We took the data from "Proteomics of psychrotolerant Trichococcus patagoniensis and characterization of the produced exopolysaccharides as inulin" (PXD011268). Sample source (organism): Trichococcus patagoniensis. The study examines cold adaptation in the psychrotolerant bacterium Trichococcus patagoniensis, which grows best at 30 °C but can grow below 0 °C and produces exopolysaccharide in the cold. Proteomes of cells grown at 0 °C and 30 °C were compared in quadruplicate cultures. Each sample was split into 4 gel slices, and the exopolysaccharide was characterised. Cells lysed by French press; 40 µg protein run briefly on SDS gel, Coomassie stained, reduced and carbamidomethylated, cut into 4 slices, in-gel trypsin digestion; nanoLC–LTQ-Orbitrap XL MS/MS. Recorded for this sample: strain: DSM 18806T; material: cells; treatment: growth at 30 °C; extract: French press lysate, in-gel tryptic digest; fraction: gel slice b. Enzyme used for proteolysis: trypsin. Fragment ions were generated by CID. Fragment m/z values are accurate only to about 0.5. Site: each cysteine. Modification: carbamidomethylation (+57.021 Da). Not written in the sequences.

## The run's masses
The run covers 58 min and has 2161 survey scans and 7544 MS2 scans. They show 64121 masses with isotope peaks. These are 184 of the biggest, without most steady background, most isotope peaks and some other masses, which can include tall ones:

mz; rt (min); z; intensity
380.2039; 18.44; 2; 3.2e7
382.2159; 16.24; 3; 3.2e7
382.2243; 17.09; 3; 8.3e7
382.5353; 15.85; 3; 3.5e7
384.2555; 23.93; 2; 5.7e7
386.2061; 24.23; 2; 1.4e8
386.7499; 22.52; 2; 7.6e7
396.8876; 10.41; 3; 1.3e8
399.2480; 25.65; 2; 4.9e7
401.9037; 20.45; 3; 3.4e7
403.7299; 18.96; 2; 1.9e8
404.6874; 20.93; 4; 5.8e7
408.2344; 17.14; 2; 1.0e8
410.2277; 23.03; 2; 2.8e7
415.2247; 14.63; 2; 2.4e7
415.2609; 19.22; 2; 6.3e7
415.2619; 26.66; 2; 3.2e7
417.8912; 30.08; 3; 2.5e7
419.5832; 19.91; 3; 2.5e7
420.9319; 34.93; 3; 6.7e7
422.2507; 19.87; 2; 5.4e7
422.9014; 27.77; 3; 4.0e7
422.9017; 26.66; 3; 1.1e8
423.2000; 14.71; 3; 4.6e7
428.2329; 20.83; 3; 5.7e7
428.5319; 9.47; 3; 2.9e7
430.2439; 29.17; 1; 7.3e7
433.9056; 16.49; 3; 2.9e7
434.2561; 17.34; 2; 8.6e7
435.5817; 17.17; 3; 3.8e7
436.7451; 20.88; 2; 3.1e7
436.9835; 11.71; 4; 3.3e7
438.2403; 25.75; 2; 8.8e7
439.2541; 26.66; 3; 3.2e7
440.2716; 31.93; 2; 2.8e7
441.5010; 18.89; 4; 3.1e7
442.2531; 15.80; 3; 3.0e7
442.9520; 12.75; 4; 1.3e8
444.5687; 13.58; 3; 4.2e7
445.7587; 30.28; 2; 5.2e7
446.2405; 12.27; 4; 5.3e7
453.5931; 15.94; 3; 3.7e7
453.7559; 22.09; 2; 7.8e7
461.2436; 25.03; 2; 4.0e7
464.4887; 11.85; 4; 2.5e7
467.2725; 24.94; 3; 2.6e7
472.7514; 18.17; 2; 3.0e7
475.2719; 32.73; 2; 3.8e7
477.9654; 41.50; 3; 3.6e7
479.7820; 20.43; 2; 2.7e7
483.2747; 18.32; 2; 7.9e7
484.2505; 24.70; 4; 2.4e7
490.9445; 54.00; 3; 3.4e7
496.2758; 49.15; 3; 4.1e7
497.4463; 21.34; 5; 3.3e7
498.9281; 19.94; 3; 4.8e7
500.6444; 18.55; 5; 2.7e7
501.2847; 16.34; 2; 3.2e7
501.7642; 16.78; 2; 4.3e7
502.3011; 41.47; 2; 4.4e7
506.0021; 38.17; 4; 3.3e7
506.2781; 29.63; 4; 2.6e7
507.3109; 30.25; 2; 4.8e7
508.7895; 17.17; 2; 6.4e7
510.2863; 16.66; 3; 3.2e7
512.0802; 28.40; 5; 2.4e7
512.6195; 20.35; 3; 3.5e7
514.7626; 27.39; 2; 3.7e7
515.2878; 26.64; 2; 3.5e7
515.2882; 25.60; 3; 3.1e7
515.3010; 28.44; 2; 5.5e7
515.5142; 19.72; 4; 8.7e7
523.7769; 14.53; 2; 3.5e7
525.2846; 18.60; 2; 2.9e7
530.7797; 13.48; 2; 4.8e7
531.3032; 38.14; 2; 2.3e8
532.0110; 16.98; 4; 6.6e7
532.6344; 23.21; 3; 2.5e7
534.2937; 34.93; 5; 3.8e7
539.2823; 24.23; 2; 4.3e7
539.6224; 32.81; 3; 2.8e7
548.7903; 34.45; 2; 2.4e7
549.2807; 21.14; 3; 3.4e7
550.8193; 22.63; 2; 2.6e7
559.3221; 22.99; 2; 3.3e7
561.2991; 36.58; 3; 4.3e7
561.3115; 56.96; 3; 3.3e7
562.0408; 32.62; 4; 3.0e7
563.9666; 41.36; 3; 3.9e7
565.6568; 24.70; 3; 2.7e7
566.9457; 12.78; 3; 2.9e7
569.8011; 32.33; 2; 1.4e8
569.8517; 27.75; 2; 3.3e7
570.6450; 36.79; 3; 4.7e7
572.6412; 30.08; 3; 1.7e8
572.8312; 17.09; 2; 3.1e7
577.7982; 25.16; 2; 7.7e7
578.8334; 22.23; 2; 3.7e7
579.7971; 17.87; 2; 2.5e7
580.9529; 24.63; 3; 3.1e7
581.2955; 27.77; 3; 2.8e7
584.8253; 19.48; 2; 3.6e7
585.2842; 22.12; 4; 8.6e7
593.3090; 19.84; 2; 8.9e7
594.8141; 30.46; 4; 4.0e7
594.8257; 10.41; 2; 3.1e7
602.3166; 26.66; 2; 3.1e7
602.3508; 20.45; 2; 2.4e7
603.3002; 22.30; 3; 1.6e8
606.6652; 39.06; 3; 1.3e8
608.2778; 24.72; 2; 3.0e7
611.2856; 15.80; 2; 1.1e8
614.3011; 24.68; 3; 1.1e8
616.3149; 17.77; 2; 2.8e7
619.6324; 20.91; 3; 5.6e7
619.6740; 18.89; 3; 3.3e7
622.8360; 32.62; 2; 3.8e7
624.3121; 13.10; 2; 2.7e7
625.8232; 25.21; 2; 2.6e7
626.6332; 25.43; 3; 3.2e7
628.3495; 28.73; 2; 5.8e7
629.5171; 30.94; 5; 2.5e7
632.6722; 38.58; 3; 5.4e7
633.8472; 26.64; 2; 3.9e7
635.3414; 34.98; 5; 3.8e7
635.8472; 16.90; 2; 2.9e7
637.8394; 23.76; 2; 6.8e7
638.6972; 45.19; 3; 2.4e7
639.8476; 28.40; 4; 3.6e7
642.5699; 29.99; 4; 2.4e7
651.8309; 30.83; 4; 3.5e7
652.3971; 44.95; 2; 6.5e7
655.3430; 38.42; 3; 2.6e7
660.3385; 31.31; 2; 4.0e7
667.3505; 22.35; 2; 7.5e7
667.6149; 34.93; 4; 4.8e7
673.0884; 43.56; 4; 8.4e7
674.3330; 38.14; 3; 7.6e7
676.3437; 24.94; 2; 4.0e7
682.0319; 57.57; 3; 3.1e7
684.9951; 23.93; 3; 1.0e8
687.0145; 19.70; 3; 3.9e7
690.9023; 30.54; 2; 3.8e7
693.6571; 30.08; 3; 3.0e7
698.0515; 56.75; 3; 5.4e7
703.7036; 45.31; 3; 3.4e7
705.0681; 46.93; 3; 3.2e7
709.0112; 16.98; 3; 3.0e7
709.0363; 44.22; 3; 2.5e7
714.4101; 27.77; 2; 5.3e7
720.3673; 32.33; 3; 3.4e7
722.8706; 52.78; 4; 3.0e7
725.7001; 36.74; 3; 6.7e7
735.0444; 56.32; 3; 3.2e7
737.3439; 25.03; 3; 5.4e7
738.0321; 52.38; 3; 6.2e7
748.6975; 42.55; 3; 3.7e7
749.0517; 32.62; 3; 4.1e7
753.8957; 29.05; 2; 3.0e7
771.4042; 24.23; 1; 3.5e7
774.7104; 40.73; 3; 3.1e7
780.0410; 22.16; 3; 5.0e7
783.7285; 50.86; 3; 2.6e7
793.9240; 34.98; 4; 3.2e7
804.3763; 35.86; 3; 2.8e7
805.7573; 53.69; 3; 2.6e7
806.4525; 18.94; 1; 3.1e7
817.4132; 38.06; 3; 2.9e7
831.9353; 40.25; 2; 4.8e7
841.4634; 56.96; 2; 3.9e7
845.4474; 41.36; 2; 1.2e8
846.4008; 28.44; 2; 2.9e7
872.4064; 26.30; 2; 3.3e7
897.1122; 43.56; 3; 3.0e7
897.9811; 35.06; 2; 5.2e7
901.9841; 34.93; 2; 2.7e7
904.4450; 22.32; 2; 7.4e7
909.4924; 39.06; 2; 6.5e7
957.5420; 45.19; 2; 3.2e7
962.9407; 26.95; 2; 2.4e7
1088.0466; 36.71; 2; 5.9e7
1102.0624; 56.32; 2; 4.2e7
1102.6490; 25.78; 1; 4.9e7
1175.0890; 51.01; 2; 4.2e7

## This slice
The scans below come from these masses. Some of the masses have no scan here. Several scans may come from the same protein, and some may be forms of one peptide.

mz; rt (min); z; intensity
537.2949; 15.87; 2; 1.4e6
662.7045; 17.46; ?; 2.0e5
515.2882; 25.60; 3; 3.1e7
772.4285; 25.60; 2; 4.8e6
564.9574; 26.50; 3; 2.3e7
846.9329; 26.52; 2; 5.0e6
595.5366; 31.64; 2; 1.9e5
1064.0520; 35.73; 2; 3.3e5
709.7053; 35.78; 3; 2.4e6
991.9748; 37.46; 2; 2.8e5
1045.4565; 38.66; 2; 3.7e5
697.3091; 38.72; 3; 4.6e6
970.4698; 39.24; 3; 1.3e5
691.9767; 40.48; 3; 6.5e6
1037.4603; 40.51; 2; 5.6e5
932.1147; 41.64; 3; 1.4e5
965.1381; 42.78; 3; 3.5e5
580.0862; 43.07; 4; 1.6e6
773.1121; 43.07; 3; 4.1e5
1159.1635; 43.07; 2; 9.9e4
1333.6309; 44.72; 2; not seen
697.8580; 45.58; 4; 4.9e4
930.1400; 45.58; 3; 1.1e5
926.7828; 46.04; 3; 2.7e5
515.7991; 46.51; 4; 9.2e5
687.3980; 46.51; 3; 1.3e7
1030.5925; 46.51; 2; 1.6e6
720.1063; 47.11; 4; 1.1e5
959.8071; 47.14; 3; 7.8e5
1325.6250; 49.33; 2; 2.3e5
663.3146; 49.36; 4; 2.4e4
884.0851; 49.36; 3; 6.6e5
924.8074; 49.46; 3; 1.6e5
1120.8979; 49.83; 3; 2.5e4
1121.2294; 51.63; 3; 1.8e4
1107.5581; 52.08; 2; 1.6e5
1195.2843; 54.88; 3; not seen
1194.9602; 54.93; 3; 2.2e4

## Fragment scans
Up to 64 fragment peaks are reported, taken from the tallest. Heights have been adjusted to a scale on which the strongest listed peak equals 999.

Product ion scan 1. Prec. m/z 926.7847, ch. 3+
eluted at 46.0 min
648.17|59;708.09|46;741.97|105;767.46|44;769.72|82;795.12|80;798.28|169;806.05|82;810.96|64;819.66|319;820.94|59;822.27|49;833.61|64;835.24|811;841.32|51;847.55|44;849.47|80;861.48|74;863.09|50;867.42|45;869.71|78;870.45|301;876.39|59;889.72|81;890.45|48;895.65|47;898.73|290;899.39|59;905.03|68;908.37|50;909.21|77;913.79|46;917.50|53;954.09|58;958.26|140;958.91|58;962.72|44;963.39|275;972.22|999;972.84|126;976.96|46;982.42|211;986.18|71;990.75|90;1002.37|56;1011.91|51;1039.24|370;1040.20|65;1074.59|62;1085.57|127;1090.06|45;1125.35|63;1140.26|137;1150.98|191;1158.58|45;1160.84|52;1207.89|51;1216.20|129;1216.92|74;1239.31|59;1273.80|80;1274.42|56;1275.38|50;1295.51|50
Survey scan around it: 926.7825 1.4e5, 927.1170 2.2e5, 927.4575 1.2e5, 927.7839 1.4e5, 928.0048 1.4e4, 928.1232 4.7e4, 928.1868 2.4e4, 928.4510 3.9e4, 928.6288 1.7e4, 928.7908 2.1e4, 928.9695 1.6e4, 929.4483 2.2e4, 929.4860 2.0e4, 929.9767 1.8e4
Ion assignments:
y13^2	741.97
b8	798.28
b16^2	819.66
y7	835.24
b17^2	870.45
b18^2	898.73
b19-H2O^2	963.39
b19^2	972.22
y8	982.42
y18^2	990.75
y9	1039.24
y9+i	1040.20
b21^2	1085.57
y10	1140.26
b22^2	1150.98
y11	1239.31
b13	1295.51
Leading candidate: KALEEAGVPTISVEDVTGFPEMMDGR
Probability correct: 0.99
Protein: Bifunctional purine biosynthesis protein PurH (purH, A0A2T5III6)

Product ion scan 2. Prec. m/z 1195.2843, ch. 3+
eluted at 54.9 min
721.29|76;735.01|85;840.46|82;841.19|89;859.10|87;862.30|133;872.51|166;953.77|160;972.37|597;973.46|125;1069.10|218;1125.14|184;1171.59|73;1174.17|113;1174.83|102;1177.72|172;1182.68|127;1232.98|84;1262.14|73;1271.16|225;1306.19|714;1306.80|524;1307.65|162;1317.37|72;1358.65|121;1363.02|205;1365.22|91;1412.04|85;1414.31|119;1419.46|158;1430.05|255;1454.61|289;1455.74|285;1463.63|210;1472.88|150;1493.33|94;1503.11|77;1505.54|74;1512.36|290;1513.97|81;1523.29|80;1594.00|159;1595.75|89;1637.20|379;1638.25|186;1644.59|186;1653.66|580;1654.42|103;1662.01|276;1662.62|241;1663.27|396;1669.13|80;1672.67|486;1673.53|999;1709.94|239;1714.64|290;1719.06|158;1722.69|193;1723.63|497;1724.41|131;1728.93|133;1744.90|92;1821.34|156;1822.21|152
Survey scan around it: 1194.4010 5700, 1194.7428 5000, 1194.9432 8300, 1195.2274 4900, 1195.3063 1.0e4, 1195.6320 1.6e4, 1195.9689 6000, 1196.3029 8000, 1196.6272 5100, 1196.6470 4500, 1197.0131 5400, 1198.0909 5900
Ion assignments:
y6-NH3	721.29
b16-H2O^2	872.51
b9	972.37
b9+i	973.46
y20^2	1125.14
b11	1171.59
y23^2	1306.19
y11	1306.80
y11+i	1307.65
b12-NH3	1317.37
y24^2	1363.02
b26-H2O^2	1414.31
y25^2	1419.46
y26^2	1454.61
b27-H2O^2	1463.63
b27^2	1472.88
y27-H2O^2	1503.11
y27^2	1512.36
b28^2	1523.29
y28^2	1594.00
b29-H2O^2	1595.75
y29^2	1637.20
b30-H2O^2 or b30-NH3^2	1653.66
b15 or b30^2	1662.62
y30^2	1672.67
b31-H2O^2	1709.94
b31^2	1719.06
y15	1722.69
y31^2	1723.63
Leading candidate: HTASYDALIAQYLTNVVGETEPEKLTVTYDLK with an M+1 precursor
Probability correct: 0.90
Protein: Bifunctional purine biosynthesis protein PurH (purH, A0A2T5III6)

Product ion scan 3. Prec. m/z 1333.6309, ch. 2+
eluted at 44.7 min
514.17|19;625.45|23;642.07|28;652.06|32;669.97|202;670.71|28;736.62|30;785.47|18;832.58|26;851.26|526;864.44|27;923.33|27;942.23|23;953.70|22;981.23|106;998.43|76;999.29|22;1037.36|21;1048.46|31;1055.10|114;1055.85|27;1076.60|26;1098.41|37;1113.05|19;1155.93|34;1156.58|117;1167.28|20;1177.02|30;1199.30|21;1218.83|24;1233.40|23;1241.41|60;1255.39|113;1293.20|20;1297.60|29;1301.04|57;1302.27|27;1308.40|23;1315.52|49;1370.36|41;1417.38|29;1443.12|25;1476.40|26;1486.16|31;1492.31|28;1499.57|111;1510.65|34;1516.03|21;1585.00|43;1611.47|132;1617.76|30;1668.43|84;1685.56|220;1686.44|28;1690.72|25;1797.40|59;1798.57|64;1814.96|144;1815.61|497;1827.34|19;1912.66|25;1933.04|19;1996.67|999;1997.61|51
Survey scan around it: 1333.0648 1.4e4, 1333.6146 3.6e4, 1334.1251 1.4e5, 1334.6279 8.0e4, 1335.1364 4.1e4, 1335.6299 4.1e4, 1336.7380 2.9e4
Ion assignments:
b5	514.17
a7	642.07
b7-H2O	652.06
b7	669.97
y7	851.26
b10	981.23
y9-H2O	1037.36
y19^2	1048.46
y9	1055.10
y10	1156.58
b12	1167.28
y22^2	1177.02
y23^2	1241.41
y11	1255.39
y12	1370.36
y13	1499.57
b15	1510.65
b16	1611.47
y15-NH3 or b17	1668.43
y15	1685.56
y15+i	1686.44
b18	1815.61
b19	1912.66
y18	1996.67
y18+i	1997.61
Leading candidate: ALEEAGVPTISVEDVTGFPEMM[+15.9949]DGR
Probability correct: 0.50
Other candidates: ALEEAGVPTISVEDVTGFPEM[+15.9949]MDGR 0.50
Same sequence; the site is what is uncertain.
Protein: Bifunctional purine biosynthesis protein PurH (purH, A0A2T5III6)

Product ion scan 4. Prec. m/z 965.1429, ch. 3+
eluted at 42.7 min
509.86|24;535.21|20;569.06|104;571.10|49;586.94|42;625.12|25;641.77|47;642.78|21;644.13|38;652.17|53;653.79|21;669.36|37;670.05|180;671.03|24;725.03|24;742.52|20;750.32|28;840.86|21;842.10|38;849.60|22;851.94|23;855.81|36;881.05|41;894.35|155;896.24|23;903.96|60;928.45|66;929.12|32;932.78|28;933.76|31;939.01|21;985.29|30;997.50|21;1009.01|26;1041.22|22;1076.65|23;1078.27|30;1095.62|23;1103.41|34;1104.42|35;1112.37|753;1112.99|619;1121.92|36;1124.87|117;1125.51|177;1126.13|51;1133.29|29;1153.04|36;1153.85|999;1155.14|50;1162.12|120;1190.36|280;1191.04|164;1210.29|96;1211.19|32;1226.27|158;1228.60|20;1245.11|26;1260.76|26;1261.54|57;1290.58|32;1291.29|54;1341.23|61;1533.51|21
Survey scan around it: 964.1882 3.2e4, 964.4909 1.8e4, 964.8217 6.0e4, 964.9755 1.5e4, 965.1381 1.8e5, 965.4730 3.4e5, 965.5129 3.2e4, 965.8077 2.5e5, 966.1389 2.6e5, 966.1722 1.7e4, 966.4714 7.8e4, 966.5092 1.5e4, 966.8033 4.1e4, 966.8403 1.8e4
Ion assignments:
y18-H2O^3 or b7	670.05
y20^2	1112.37
y21^2	1162.12
y22^2	1190.36
y23^2	1226.27
y24^2	1290.58
Leading candidate: ALEEAGVPTISVEDVTGFPEM[+15.9949]MDGRVK
Probability correct: 0.45
Other candidates: ALEEAGVPTISVEDVTGFPEMM[+15.9949]DGRVK 0.45
Same sequence; the site is what is uncertain.
Protein: Bifunctional purine biosynthesis protein PurH (purH, A0A2T5III6)

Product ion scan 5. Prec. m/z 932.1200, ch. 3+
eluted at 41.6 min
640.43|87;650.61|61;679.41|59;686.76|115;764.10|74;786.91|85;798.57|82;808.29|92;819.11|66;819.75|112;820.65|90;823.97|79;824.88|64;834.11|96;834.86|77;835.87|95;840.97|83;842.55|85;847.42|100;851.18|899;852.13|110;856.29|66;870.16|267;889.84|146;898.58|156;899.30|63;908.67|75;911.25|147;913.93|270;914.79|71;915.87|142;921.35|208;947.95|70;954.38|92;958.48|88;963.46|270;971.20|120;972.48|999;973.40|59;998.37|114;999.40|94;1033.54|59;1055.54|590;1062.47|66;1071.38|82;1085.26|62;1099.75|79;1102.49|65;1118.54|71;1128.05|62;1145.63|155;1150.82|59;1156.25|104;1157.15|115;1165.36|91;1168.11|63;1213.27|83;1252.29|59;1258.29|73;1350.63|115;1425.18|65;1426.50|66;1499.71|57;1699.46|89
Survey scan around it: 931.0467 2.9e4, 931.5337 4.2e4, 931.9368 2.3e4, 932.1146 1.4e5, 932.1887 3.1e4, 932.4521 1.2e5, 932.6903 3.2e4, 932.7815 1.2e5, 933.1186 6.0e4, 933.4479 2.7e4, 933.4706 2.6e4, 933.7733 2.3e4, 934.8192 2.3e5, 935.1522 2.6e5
Ion assignments:
b8	798.57
b16^2	819.75
y7	851.18
y7+i	852.13
b18-H2O^2	889.84
b19-H2O^2	963.46
b19^2	972.48
y8	998.37
y9	1055.54
y10	1156.25
y22-H2O^2	1168.11
y13	1499.71
Leading candidate: KALEEAGVPTISVEDVTGFPEMM[+15.9949]DGR
Probability correct: 0.50
Other candidates: KALEEAGVPTISVEDVTGFPEM[+15.9949]MDGR 0.40
Same sequence; the site is what is uncertain.
Protein: Bifunctional purine biosynthesis protein PurH (purH, A0A2T5III6)

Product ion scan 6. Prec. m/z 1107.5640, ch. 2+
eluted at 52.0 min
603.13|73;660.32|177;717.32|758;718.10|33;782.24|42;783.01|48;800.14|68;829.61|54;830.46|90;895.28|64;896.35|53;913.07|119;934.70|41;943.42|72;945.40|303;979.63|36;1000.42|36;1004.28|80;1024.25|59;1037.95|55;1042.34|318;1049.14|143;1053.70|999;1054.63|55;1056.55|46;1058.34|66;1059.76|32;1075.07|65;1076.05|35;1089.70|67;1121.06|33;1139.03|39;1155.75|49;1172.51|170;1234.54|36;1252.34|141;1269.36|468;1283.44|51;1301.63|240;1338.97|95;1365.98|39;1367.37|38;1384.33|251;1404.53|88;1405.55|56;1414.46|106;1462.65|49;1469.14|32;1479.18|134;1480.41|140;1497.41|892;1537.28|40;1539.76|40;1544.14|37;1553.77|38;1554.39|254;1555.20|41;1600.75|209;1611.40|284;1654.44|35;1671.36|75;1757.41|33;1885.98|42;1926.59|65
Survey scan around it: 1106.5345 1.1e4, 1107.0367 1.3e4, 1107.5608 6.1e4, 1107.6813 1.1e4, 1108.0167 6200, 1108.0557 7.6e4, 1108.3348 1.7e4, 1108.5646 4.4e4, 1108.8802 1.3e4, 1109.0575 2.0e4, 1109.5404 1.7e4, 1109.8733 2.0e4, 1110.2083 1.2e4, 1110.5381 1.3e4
Ion assignments:
y5	603.13
y6	660.32
y7	717.32
b8-H2O	782.24
b8-NH3	783.01
b8	800.14
y8	830.46
b9-H2O	895.28
b9	913.07
y18^2	943.42
y9	945.40
b10-H2O	1024.25
b10	1042.34
y10	1058.34
y11	1172.51
b12-NH3	1252.34
b12	1269.36
y12-H2O	1283.44
y12	1301.63
b13-NH3	1367.37
b13	1384.33
y13	1414.46
b14-NH3	1480.41
b14	1497.41
b15	1554.39
b15+i	1555.20
y15	1600.75
b16	1611.40
b19	1926.59
Leading candidate: NDVTLADAIENIDIGGPSMLR
Probability correct: 0.99
Protein: Bifunctional purine biosynthesis protein PurH (purH, A0A2T5III6)

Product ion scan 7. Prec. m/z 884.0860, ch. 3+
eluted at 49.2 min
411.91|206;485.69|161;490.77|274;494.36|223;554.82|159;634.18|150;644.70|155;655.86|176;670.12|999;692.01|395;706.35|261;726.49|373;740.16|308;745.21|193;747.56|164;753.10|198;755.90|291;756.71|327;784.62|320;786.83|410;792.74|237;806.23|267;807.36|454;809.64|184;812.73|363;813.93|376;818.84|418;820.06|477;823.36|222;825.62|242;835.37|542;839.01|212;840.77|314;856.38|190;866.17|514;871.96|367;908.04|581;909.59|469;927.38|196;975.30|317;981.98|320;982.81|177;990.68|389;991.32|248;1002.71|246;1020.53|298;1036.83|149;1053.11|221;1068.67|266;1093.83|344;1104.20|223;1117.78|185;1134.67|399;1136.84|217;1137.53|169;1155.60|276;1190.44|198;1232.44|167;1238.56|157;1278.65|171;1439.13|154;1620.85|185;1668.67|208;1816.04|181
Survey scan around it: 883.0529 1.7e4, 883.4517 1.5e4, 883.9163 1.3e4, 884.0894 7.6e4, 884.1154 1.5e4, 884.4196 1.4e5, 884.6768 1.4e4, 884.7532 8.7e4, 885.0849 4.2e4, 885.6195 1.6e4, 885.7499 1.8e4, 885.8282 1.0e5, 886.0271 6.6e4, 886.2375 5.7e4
Against scan 1, the neutral mass is about 128.10 Da lighter. Recurring here: scan 1's y18^2. Shifted by that mass, divided by the ion's charge: that scan's b8 to 670.12 (b7 here), b16^2 to 755.90 (b15^2 here), b17^2 to 806.23 (b16^2 here).
Ion assignments:
b7	670.12
b14^2	706.35
b15^2	755.90
b16^2	806.23
y7 or y15^2	835.37
y18^2	990.68
b11 or y20^2	1068.67
b24^2	1238.56
b13-H2O	1278.65
b17	1668.67
b18	1816.04
Leading candidate: ALEEAGVPTISVEDVTGFPEMMDGR
Probability correct: 0.90
Protein: Bifunctional purine biosynthesis protein PurH (purH, A0A2T5III6)

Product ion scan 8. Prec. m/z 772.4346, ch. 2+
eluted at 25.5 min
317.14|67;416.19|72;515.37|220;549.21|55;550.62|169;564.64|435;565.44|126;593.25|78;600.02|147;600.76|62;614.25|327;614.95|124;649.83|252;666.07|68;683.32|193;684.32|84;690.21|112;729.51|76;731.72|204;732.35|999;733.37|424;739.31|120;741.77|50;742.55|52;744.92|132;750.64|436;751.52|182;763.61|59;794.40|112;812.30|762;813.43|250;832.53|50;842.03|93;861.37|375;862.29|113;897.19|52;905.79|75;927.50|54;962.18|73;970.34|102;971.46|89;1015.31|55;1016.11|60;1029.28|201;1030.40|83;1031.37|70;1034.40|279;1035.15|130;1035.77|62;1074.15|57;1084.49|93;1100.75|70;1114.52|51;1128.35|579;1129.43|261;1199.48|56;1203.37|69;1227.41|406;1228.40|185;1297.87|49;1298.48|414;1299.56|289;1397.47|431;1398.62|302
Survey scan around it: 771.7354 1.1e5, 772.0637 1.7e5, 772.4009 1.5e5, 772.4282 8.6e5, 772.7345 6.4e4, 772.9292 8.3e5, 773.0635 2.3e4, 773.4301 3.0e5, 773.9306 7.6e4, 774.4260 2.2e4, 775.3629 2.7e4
Ion assignments:
y3	317.14
y4	416.19
y5 or b9^2	515.37
b10^2	564.64
y11-H2O^2	593.25
b5-NH3	600.02
b11^2	614.25
b12^2	649.83
y7	683.32
y7+i	684.32
b6	732.35
b6+i	733.37
y8-H2O	794.40
y8	812.30
y8+i	813.43
b7	861.37
b7+i	862.29
y9	927.50
b9	1029.28
b9+i	1030.40
b10	1128.35
b10+i	1129.43
a11	1199.48
y11	1203.37
b11	1227.41
b11+i	1228.40
b12	1298.48
b12+i	1299.56
b13	1397.47
b13+i	1398.62
Leading candidate: IAREFDEPAVVAVK
Probability correct: 0.99
Protein: Bifunctional purine biosynthesis protein PurH (purH, A0A2T5III6)

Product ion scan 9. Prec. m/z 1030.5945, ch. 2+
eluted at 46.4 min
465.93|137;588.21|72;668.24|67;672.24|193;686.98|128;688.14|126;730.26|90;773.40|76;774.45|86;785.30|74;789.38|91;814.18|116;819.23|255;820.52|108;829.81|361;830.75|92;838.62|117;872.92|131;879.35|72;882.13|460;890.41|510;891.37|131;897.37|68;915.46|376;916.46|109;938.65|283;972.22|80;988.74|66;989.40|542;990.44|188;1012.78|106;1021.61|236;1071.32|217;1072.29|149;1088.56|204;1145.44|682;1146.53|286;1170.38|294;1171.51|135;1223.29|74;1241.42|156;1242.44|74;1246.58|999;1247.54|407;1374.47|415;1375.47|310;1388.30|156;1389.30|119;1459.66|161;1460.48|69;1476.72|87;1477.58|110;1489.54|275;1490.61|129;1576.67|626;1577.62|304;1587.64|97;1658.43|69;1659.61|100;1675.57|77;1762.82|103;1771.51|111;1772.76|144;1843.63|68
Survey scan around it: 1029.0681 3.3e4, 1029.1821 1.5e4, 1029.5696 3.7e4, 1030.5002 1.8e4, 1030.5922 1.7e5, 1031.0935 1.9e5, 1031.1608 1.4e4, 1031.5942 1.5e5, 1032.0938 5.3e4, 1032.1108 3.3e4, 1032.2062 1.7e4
Ion assignments:
b5-H2O	465.93
b7-H2O	668.24
y7	672.24
b15^2	730.26
b16-H2O^2	785.30
b8	814.18
y8	819.23
b17^2	829.81
y17^2	838.62
y18-H2O^2	872.92
y18^2	882.13
y9	890.41
y9+i	891.37
b9-H2O	897.37
b9	915.46
b9+i	916.46
y19^2	938.65
b10	972.22
y10	989.40
y10+i	990.44
precursor-H2O^2	1021.61
b11	1071.32
b11+i	1072.29
y11	1088.56
y12	1145.44
y12+i	1146.53
b12	1170.38
b12+i	1171.51
b13-H2O	1223.29
b13	1241.42
b13+i	1242.44
y13	1246.58
y13+i	1247.54
y14	1374.47
y14+i	1375.47
b15	1459.66
b15+i	1460.48
y15	1489.54
y15+i	1490.61
y16	1576.67
y16+i	1577.62
b16	1587.64
y17	1675.57
y18	1762.82
Leading candidate: ALISVSDKTGVVAFAQALAAK
Probability correct: 0.99
Protein: Bifunctional purine biosynthesis protein PurH (purH, A0A2T5III6)

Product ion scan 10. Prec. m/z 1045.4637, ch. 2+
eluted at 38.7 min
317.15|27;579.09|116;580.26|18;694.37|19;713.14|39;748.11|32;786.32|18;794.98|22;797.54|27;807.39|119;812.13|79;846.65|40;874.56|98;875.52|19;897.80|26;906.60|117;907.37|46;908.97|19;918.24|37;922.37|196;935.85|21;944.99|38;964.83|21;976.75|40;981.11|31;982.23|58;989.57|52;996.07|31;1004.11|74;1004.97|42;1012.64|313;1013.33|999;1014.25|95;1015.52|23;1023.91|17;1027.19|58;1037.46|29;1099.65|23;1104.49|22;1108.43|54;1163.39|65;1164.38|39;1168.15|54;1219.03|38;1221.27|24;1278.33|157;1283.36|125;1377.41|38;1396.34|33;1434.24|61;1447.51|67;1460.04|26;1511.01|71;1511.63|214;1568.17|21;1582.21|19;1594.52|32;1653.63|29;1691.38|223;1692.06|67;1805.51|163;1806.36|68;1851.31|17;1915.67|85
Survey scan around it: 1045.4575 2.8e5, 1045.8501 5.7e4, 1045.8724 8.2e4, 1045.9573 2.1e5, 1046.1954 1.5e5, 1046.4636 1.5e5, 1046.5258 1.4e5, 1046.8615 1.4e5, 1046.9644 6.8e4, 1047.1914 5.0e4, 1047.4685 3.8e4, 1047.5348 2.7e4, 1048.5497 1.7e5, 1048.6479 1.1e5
Ion assignments:
y5	579.09
y5+i	580.26
b6	713.14
b7-NH3	794.98
y7	807.39
b7	812.13
y8	922.37
y18^2	976.75
b9	982.23
y10	1108.43
b11	1168.15
y11	1221.27
y12	1278.33
b12	1283.36
y13	1377.41
b13	1396.34
b14	1511.63
y15	1594.52
b16	1653.63
y16	1691.38
y17	1805.51
y17+i	1806.36
b18	1915.67
Leading candidate: HM[+15.9949]NPCGVGIADDIDAAFDR
Probability correct: 0.99
Protein: Bifunctional purine biosynthesis protein PurH (purH, A0A2T5III6)

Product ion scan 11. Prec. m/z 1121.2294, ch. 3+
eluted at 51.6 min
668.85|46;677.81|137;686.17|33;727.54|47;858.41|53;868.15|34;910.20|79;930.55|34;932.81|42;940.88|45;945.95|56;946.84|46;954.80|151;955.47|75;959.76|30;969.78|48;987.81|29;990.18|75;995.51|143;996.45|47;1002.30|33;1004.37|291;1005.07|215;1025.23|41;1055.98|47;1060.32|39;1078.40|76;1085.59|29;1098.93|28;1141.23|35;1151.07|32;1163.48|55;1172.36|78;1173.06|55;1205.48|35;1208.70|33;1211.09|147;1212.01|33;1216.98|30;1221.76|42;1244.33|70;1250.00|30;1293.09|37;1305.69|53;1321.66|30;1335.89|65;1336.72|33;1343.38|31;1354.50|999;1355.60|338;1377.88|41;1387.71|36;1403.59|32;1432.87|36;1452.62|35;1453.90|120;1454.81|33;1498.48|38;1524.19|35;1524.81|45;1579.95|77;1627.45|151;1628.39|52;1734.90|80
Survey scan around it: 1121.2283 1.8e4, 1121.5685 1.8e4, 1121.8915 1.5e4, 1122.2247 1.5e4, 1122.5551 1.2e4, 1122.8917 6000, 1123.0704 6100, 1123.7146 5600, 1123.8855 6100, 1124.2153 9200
Ion assignments:
y13^2	677.81
b17^2	954.80
b18-H2O^2	995.51
b18^2	1004.37
b10	1060.32
y13	1354.50
y13+i	1355.60
b13	1498.48
y15	1524.81
b14	1627.45
b14+i	1628.39
y17	1734.90
Leading candidate: YGEN[+0.9840]GHQTATFYQEPLAVPFSIASAVQLHGK
Probability correct: 0.70
Other candidates: YGENGHQ[+0.9840]TATFYQEPLAVPFSIASAVQLHGK 0.10; none of these 0.20
Same sequence; the site is what is uncertain.
Protein: Bifunctional purine biosynthesis protein PurH (purH, A0A2T5III6), if the peptide is right

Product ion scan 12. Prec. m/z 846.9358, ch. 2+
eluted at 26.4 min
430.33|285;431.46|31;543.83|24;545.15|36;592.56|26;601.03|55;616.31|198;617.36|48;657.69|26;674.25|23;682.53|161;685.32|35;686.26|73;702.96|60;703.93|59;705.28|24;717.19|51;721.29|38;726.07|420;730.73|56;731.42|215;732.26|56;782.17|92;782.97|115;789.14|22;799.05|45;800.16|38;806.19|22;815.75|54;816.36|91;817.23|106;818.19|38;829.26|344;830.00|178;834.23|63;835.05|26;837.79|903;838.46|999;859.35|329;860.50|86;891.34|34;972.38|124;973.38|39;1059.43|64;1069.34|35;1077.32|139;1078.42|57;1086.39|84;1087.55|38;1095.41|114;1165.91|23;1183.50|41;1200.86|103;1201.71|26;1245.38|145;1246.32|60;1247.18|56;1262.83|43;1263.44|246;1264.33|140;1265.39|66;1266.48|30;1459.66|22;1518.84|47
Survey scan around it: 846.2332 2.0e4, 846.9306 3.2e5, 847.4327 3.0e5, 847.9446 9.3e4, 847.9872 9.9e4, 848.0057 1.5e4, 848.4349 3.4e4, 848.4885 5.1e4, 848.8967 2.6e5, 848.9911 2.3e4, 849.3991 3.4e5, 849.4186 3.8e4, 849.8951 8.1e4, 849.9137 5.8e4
Ion assignments:
y4 or y8^2	430.33
y10^2	543.83
y5	545.15
y6	616.31
y6+i	617.36
y12^2	682.53
b6	721.29
y13^2	726.07
y7	731.42
y7+i	732.26
y14^2	782.17
b7-H2O	816.36
b7-NH3	817.23
b7-NH3+i	818.19
b7	834.23
b7+i	835.05
precursor-H2O^2	837.79
y8	859.35
y8+i	860.50
y9	972.38
y9+i	973.38
b9-H2O	1059.43
b9	1077.32
b9+i	1078.42
y10	1086.39
y10+i	1087.55
y11-NH3	1183.50
b11-H2O	1245.38
b11	1263.44
b11+i	1264.33
b14	1518.84
Leading candidate: ELSYNNIKDADAAIR
Probability correct: 0.99
Protein: Bifunctional purine biosynthesis protein PurH (purH, A0A2T5III6)

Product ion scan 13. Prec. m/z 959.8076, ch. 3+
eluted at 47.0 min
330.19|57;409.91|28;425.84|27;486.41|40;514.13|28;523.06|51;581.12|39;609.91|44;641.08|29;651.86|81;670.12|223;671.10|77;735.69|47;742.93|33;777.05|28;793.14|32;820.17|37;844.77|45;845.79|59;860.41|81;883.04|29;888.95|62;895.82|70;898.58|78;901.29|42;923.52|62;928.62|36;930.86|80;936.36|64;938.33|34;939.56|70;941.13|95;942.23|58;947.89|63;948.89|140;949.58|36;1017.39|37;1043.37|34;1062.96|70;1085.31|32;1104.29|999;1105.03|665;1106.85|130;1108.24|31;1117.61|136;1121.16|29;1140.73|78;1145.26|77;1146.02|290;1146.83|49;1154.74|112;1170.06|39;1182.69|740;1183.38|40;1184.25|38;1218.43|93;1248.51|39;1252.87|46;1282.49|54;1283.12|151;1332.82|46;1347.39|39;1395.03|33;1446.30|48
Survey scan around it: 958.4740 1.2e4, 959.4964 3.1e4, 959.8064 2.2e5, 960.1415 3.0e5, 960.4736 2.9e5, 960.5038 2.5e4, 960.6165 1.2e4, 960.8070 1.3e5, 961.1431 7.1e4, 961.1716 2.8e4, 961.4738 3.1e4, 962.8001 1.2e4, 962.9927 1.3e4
Ion assignments:
b5	514.13
b7	670.12
b7+i	671.10
y17^2	948.89
y20^2	1104.29
y22^2	1182.69
y23^2	1218.43
y11-H2O	1248.51
y25^2	1347.39
Leading candidate: ALEEAGVPTISVEDVTGFPEMMDGRVK
Probability correct: 0.90
Protein: Bifunctional purine biosynthesis protein PurH (purH, A0A2T5III6)

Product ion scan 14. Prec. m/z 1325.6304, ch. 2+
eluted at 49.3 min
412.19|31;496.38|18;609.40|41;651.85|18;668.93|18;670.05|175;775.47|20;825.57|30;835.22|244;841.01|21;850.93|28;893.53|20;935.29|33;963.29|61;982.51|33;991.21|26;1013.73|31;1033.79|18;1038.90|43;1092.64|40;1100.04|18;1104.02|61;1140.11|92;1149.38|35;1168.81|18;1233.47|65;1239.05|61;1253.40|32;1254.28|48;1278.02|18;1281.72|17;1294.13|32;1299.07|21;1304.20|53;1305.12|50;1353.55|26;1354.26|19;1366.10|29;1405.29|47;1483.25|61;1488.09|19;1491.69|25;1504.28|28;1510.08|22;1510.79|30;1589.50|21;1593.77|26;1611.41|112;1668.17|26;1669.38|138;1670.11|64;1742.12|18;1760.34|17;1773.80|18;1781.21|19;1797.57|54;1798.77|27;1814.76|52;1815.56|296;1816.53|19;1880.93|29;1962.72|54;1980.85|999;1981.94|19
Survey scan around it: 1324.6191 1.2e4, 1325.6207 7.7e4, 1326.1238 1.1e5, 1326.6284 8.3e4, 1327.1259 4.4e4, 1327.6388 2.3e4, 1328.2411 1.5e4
Ion assignments:
b7	670.05
y7 or y15^2	835.22
b10-H2O	963.29
y10	1140.11
b12-H2O	1149.38
y23^2	1233.47
y13	1483.25
b16	1611.41
y15	1669.38
b18-H2O	1797.57
b18-H2O+i	1798.77
b18	1815.56
b18+i	1816.53
y18-H2O	1962.72
y18	1980.85
y18+i	1981.94
Leading candidate: ALEEAGVPTISVEDVTGFPEMMDGR
Probability correct: 0.90
Protein: Bifunctional purine biosynthesis protein PurH (purH, A0A2T5III6)

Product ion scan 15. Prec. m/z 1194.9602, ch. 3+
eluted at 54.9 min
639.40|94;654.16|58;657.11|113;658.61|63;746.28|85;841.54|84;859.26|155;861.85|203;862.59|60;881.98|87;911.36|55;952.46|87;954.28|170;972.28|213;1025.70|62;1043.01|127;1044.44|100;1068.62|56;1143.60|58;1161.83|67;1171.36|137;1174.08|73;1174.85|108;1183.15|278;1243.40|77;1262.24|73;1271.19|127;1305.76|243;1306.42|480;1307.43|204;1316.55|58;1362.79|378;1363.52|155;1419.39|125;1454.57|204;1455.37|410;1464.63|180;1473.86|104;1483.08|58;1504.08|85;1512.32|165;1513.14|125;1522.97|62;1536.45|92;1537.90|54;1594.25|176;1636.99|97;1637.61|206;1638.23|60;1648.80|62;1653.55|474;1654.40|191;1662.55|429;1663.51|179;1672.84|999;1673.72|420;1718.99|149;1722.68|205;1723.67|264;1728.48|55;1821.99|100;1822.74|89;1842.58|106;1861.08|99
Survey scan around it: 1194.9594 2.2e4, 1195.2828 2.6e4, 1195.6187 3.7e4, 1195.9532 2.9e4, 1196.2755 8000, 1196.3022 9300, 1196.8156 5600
Ion assignments:
y11^2	654.16
b6-H2O	657.11
b7	746.28
b8	859.26
y15^2	861.85
y16^2	911.36
y8	952.46
b9-H2O	954.28
b9	972.28
y19^2	1068.62
b11	1171.36
y11 or y23^2	1306.42
y24^2	1362.79
b25-H2O^2	1363.52
y25^2	1419.39
y26^2	1454.57
y27^2	1512.32
b28^2	1522.97
y28^2	1594.25
y29^2	1637.61
y14-NH3	1648.80
b30-H2O^2 or b30-NH3^2	1653.55
b15 or b30^2	1662.55
y30^2	1672.84
b31^2	1718.99
y15	1722.68
y31^2	1723.67
Leading candidate: HTASYDALIAQYLTNVVGETEPEKLTVTYDLK
Probability correct: 0.90
Protein: Bifunctional purine biosynthesis protein PurH (purH, A0A2T5III6)

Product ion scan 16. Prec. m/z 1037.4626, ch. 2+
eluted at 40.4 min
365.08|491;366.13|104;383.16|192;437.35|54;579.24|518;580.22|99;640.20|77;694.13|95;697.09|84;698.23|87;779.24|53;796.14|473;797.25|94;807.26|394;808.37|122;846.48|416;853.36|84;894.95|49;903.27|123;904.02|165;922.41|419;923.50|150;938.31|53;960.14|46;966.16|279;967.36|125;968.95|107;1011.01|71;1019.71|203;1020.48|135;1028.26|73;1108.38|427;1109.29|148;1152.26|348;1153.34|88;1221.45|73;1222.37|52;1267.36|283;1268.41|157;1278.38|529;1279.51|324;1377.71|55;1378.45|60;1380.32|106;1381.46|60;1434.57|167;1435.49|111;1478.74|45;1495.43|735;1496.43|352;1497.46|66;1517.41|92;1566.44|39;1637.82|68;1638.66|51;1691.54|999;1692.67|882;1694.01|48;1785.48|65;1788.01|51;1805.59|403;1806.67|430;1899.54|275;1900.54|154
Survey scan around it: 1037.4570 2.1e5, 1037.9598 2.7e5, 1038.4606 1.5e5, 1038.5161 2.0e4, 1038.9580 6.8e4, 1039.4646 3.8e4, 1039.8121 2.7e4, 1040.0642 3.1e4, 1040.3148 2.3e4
Relative to scan 10, the neutral mass is about 16.00 Da lighter. The peaks in common include that scan's y7, y8, y10, y11, y12, y13, y16 and y17. Moved by the same mass: that scan's b6 to 697.09, b7 to 796.14, b9 to 966.16, b11 to 1152.26, b12 to 1267.36.
Ion assignments:
b3-H2O	365.08
b3-H2O+i	366.13
b3	383.16
y5	579.24
y5+i	580.22
b5	640.20
y6	694.13
b6	697.09
b7-NH3	779.24
b7	796.14
b7+i	797.25
y7	807.26
y7+i	808.37
y16^2	846.48
b8	853.36
y17^2	903.27
y8	922.41
y8+i	923.50
a9	938.31
b9	966.16
b9+i	967.36
y18^2	968.95
precursor-H2O^2	1028.26
y10	1108.38
y10+i	1109.29
b11	1152.26
b11+i	1153.34
y11	1221.45
y11+i	1222.37
b12	1267.36
b12+i	1268.41
y12	1278.38
y12+i	1279.51
y13	1377.71
b13	1380.32
b13+i	1381.46
y14	1434.57
y14+i	1435.49
b14	1495.43
b14+i	1496.43
b15	1566.44
y16	1691.54
y16+i	1692.67
y17	1805.59
y17+i	1806.67
b18	1899.54
b18+i	1900.54
Leading candidate: HMNPCGVGIADDIDAAFDR
Probability correct: 0.99
Protein: Bifunctional purine biosynthesis protein PurH (purH, A0A2T5III6)

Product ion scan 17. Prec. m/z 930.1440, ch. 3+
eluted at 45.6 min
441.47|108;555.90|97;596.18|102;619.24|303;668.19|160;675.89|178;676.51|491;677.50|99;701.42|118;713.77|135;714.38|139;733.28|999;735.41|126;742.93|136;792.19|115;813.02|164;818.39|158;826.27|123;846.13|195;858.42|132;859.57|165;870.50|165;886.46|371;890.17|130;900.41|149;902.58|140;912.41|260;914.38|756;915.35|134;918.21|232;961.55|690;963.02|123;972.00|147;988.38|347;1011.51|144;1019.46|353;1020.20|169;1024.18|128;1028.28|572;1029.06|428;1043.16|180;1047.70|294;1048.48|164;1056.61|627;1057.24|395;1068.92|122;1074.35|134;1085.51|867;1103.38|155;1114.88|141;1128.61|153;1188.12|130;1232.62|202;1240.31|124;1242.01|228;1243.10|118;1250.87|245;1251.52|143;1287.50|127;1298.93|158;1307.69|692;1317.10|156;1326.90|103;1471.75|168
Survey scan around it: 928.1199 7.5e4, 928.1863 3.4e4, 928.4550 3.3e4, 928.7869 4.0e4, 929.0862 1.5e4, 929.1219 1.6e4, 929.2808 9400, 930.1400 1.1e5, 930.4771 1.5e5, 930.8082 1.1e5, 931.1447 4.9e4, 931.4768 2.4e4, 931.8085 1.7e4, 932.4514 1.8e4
Ion assignments:
y5	619.24
y6	676.51
y6+i	677.50
y7	733.28
b17^2	914.38
y9	961.55
b18-H2O^2	963.02
b18^2	972.00
b9	988.38
b19-H2O^2	1019.46
b19^2	1028.28
b20^2	1057.24
y10	1074.35
b21^2	1085.51
b24^2	1251.52
b12	1287.50
b25^2	1307.69
b14	1471.75
Leading candidate: ETISKNDVTLADAIENIDIGGPSM[+15.9949]LR
Probability correct: 0.90
Protein: Bifunctional purine biosynthesis protein PurH (purH, A0A2T5III6)

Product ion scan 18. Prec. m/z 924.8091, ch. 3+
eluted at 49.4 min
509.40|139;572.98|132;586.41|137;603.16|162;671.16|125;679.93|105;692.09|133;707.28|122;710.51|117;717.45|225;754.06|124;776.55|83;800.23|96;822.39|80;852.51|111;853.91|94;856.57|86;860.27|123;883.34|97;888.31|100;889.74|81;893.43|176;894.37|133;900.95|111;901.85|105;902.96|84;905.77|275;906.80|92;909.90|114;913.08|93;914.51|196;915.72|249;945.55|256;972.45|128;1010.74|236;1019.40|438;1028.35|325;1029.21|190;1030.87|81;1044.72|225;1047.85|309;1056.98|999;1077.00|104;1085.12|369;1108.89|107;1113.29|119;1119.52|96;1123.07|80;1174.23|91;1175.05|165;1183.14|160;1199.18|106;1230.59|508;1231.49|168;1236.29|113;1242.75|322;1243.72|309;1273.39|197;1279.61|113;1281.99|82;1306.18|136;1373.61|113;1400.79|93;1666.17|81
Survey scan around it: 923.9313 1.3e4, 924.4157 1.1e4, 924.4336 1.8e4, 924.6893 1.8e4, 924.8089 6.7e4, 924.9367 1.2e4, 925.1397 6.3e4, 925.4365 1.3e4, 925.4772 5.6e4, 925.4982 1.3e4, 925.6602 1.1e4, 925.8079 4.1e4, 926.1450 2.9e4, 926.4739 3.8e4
Compared with scan 17, this peptide measures about 16.00 Da lighter. The peaks in common include scan 17's b17^2, b18^2, b19^2 and b20^2. Shifted by that mass: scan 17's y7 to 717.45, y9 to 945.55.
Ion assignments:
b13^2	679.93
y7	717.45
y17^2	893.43
b17^2	914.51
y9	945.55
b18^2	972.45
b19^2	1028.35
b20^2	1056.98
Leading candidate: ETISKNDVTLADAIENIDIGGPSMLR
Probability correct: 0.90
Protein: Bifunctional purine biosynthesis protein PurH (purH, A0A2T5III6)

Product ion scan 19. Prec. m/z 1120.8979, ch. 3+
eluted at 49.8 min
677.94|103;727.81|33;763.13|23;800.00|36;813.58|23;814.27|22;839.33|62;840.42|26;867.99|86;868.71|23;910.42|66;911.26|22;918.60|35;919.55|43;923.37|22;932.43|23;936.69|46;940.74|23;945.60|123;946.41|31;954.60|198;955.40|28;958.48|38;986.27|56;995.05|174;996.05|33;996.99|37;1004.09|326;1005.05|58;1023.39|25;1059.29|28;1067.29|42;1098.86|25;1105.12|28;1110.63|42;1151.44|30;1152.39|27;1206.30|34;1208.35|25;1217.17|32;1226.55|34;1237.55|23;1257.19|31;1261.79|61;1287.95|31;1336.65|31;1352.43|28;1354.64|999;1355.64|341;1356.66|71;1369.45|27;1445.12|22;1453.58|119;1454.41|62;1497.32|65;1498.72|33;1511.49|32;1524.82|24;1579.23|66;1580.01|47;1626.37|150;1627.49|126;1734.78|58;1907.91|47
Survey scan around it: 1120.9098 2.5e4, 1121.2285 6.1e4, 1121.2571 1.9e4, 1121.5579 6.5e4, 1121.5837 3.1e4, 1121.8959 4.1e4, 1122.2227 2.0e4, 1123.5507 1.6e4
Ion assignments:
y13^2	677.94
y8	839.33
y8+i	840.42
y17^2	867.99
y9	910.42
y9+i	911.26
y18^2	932.43
b17-H2O^2	945.60
b17^2	954.60
b18-H2O^2	995.05
b18^2	1004.09
y10	1023.39
b10	1059.29
y11	1110.63
y21^2	1151.44
b11	1206.30
y23^2	1237.55
y24^2	1287.95
y13-H2O	1336.65
y13	1354.64
y13+i	1355.64
b12	1369.45
y14	1453.58
y14+i	1454.41
y15	1524.82
b29^2	1579.23
b14	1626.37
b14+i	1627.49
y17	1734.78
Leading candidate: YGENGHQTATFYQEPLAVPFSIASAVQLHGK
Probability correct: 0.99
Protein: Bifunctional purine biosynthesis protein PurH (purH, A0A2T5III6)

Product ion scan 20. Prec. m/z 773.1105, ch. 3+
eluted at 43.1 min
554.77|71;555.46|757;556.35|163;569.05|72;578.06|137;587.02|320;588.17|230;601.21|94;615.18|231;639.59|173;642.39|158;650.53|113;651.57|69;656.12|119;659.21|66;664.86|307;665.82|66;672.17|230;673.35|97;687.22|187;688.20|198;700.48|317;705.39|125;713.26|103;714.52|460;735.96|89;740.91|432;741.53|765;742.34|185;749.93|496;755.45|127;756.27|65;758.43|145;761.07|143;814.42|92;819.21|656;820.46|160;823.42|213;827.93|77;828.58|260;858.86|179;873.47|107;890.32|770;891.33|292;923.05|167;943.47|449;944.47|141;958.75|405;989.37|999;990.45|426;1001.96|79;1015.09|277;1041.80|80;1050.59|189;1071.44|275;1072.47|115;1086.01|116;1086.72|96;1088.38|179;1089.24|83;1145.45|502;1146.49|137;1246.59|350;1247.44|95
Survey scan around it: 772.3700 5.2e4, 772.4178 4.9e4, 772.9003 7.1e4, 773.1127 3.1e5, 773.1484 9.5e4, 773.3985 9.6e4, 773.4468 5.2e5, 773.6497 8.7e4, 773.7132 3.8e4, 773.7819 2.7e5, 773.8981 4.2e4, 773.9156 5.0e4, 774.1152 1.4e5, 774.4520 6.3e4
Compared with scan 9, the neutral mass is about 257.14 Da heavier. Recurring here: scan 9's y7, y8, y9, y10, y11, y12 and y13. Shifted by that mass, divided by the ion's charge: scan 9's b8 to 1071.44 (b10 here), b15^2 to 858.86 (b17^2 here), b17^2 to 958.75 (b19^2 here).
Ion assignments:
b11^2	587.02
y6	601.21
b6	642.39
b13^2	664.86
y7	672.17
y7+i	673.35
y14^2	688.20
b14-H2O^2	705.39
b14^2	714.52
b15^2	749.93
b16-H2O^2	814.42
y8	819.21
b16^2	823.42
b17^2	858.86
y9	890.32
y9+i	891.33
b18^2	923.05
b9	943.47
b9+i	944.47
b19^2	958.75
y10	989.37
y10+i	990.45
b20^2	1015.09
b21^2	1050.59
b10	1071.44
b10+i	1072.47
b22^2	1086.01
y11	1088.38
y11+i	1089.24
y12	1145.45
y12+i	1146.49
y13	1246.59
y13+i	1247.44
Leading candidate: TRALISVSDKTGVVAFAQALAAK
Probability correct: 0.99
Protein: Bifunctional purine biosynthesis protein PurH (purH, A0A2T5III6)

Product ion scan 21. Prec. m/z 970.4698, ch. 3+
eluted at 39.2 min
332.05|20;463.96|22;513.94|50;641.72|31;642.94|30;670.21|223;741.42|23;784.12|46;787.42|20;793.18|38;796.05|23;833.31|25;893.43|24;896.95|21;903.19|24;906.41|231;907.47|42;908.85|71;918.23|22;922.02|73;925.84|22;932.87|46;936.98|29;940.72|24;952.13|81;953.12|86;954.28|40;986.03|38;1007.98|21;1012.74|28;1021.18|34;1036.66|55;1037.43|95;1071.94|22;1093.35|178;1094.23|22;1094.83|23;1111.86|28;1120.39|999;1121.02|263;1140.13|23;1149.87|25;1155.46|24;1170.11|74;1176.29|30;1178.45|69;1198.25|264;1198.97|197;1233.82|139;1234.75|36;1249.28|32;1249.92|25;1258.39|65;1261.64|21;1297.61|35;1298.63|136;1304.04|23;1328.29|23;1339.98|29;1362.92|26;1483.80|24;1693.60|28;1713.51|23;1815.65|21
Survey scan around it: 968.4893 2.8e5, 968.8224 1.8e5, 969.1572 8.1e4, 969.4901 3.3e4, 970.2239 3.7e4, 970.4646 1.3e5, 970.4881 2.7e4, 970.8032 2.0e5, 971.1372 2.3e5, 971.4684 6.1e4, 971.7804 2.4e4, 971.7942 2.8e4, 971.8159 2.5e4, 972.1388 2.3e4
Relative to scan 13, the neutral mass is about 31.99 Da heavier. The peaks in common include scan 13's b7. Moved by the same mass, divided by the ion's charge: scan 13's y20^2 to 1120.39, y22^2 to 1198.25.
Ion assignments:
b7	670.21
y19^2	1071.94
b21^2	1094.83
y20^2	1120.39
y21^2	1170.11
y22^2	1198.25
y23^2	1233.82
y11 or y24^2	1298.63
b18	1815.65
Leading candidate: ALEEAGVPTISVEDVTGFPEM[+15.9949]M[+15.9949]DGRVK
Probability correct: 0.90
Protein: Bifunctional purine biosynthesis protein PurH (purH, A0A2T5III6)

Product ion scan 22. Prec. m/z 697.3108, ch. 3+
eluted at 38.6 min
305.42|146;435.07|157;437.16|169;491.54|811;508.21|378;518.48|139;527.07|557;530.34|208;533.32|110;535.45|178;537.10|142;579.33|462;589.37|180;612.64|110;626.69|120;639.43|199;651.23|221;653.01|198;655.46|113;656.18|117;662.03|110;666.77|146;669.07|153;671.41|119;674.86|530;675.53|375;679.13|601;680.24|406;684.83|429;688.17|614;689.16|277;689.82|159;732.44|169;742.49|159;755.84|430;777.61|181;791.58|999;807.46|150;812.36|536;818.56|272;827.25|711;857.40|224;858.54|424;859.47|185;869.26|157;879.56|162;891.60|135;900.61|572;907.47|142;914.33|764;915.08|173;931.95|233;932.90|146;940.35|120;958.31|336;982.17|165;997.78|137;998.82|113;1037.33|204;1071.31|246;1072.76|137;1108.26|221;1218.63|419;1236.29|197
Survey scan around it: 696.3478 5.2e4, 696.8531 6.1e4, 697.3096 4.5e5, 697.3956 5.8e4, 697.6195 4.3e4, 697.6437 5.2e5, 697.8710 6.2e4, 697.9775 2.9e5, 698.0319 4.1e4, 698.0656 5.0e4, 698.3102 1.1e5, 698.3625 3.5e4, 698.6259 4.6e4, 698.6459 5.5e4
Same neutral mass as scan 10, in a different charge state and at about the same time. Recurring here: that scan's b7, y5 and y7.
Ion assignments:
y3	437.16
b9^2	491.54
y4	508.21
b10^2	527.07
y5	579.33
b5	656.18
y13^2 or b13-H2O^2	689.82
y7	807.46
b7	812.36
b16-H2O^2	818.56
b16^2	827.25
b8	869.26
b18^2	958.31
y9	1037.33
Leading candidate: HM[+15.9949]NPCGVGIADDIDAAFDR
Probability correct: 0.99
Protein: Bifunctional purine biosynthesis protein PurH (purH, A0A2T5III6)

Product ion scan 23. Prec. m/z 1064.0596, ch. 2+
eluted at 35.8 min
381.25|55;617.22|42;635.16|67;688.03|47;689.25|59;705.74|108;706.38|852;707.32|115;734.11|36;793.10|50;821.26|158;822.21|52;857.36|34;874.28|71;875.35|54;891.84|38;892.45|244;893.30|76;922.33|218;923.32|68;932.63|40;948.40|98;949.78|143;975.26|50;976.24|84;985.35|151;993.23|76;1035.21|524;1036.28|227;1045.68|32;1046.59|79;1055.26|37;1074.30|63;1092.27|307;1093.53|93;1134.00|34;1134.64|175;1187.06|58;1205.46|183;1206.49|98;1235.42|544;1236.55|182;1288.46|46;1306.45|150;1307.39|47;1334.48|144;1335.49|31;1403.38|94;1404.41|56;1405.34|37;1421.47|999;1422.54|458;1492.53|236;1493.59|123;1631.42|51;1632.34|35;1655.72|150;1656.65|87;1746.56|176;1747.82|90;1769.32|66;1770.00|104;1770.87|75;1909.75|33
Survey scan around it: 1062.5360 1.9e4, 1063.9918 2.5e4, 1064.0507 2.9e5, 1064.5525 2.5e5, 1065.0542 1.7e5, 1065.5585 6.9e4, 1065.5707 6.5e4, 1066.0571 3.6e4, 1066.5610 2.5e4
Ion assignments:
y3	381.25
b6-H2O	617.22
b6	635.16
y6 or b7	706.38
b8	793.10
y7	821.26
y7+i	822.21
b9-H2O	874.28
b9	892.45
b9+i	893.30
y8	922.33
y8+i	923.32
y17^2	949.78
b10-H2O	975.26
b10-NH3	976.24
y18^2	985.35
b10	993.23
y9	1035.21
y9+i	1036.28
b11-H2O	1074.30
b11	1092.27
y10	1134.64
b12	1205.46
b12+i	1206.49
y11	1235.42
y11+i	1236.55
b13-H2O	1288.46
b13	1306.45
b13+i	1307.39
y12	1334.48
y12+i	1335.49
b14-H2O or y13-H2O	1403.38
y13	1421.47
y13+i	1422.54
y14	1492.53
y14+i	1493.59
y15	1655.72
y15+i	1656.65
b17	1746.56
b18	1909.75
Leading candidate: SAAKNYASVTVLTDPIDYAK
Probability correct: 0.99
Protein: Bifunctional purine biosynthesis protein PurH (purH, A0A2T5III6)

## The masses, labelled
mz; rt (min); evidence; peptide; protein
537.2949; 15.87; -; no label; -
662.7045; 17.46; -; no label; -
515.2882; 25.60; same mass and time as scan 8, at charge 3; IAREFDEPAVVAVK; purH
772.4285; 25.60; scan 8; IAREFDEPAVVAVK; purH
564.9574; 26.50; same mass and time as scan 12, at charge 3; ELSYNNIKDADAAIR; purH
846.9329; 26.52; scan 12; ELSYNNIKDADAAIR; purH
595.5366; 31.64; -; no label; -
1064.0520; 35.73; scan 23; SAAKNYASVTVLTDPIDYAK; purH
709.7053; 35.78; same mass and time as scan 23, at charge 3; SAAKNYASVTVLTDPIDYAK; purH
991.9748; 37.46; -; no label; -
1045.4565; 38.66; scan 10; HM[+15.9949]NPCGVGIADDIDAAFDR; purH
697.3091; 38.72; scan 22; HM[+15.9949]NPCGVGIADDIDAAFDR; purH
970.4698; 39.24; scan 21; ALEEAGVPTISVEDVTGFPEM[+15.9949]M[+15.9949]DGRVK; purH
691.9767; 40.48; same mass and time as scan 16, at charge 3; HMNPCGVGIADDIDAAFDR; purH
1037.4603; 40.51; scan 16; HMNPCGVGIADDIDAAFDR; purH
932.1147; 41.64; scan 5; KALEEAGVPTISVEDVTGFPEMM[+15.9949]DGR (site uncertain); purH
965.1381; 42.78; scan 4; ALEEAGVPTISVEDVTGFPEM[+15.9949]MDGRVK (site uncertain); purH
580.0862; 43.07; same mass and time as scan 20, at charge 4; TRALISVSDKTGVVAFAQALAAK; purH
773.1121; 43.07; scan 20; TRALISVSDKTGVVAFAQALAAK; purH
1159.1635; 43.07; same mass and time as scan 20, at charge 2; TRALISVSDKTGVVAFAQALAAK; purH
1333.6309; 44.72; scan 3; ALEEAGVPTISVEDVTGFPEMM[+15.9949]DGR (site uncertain); purH
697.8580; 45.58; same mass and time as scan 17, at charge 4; ETISKNDVTLADAIENIDIGGPSM[+15.9949]LR; purH
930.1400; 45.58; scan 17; ETISKNDVTLADAIENIDIGGPSM[+15.9949]LR; purH
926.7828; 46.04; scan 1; KALEEAGVPTISVEDVTGFPEMMDGR; purH
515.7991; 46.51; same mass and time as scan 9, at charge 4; ALISVSDKTGVVAFAQALAAK; purH
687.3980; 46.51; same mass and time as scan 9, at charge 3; ALISVSDKTGVVAFAQALAAK; purH
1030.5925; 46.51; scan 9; ALISVSDKTGVVAFAQALAAK; purH
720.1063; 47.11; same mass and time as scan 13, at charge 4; ALEEAGVPTISVEDVTGFPEMMDGRVK; purH
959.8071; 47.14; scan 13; ALEEAGVPTISVEDVTGFPEMMDGRVK; purH
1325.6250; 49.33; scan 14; ALEEAGVPTISVEDVTGFPEMMDGR; purH
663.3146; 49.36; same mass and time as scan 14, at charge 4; ALEEAGVPTISVEDVTGFPEMMDGR; purH
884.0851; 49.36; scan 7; ALEEAGVPTISVEDVTGFPEMMDGR; purH
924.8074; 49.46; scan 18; ETISKNDVTLADAIENIDIGGPSMLR; purH
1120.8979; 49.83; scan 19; YGENGHQTATFYQEPLAVPFSIASAVQLHGK; purH
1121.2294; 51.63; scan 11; YGEN[+0.9840]GHQTATFYQEPLAVPFSIASAVQLHGK (uncertain); purH, if the peptide is right
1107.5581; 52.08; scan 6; NDVTLADAIENIDIGGPSMLR; purH
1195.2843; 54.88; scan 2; HTASYDALIAQYLTNVVGETEPEKLTVTYDLK with an M+1 precursor; purH
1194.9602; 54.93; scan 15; HTASYDALIAQYLTNVVGETEPEKLTVTYDLK; purH

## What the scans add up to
- Scans 1, 2, 3, 4, 5, 6, 7, 8, 9, 10, 12, 13, 14, 15, 16, 17, 18, 19, 20, 21, 22 and 23: 13 peptides of Bifunctional purine biosynthesis protein PurH (purH, A0A2T5III6). These scans cover residues 2-24, 36-63, 106-151, 177-208 and 213-291 of its 513 residues. Scan 11 may belong here too.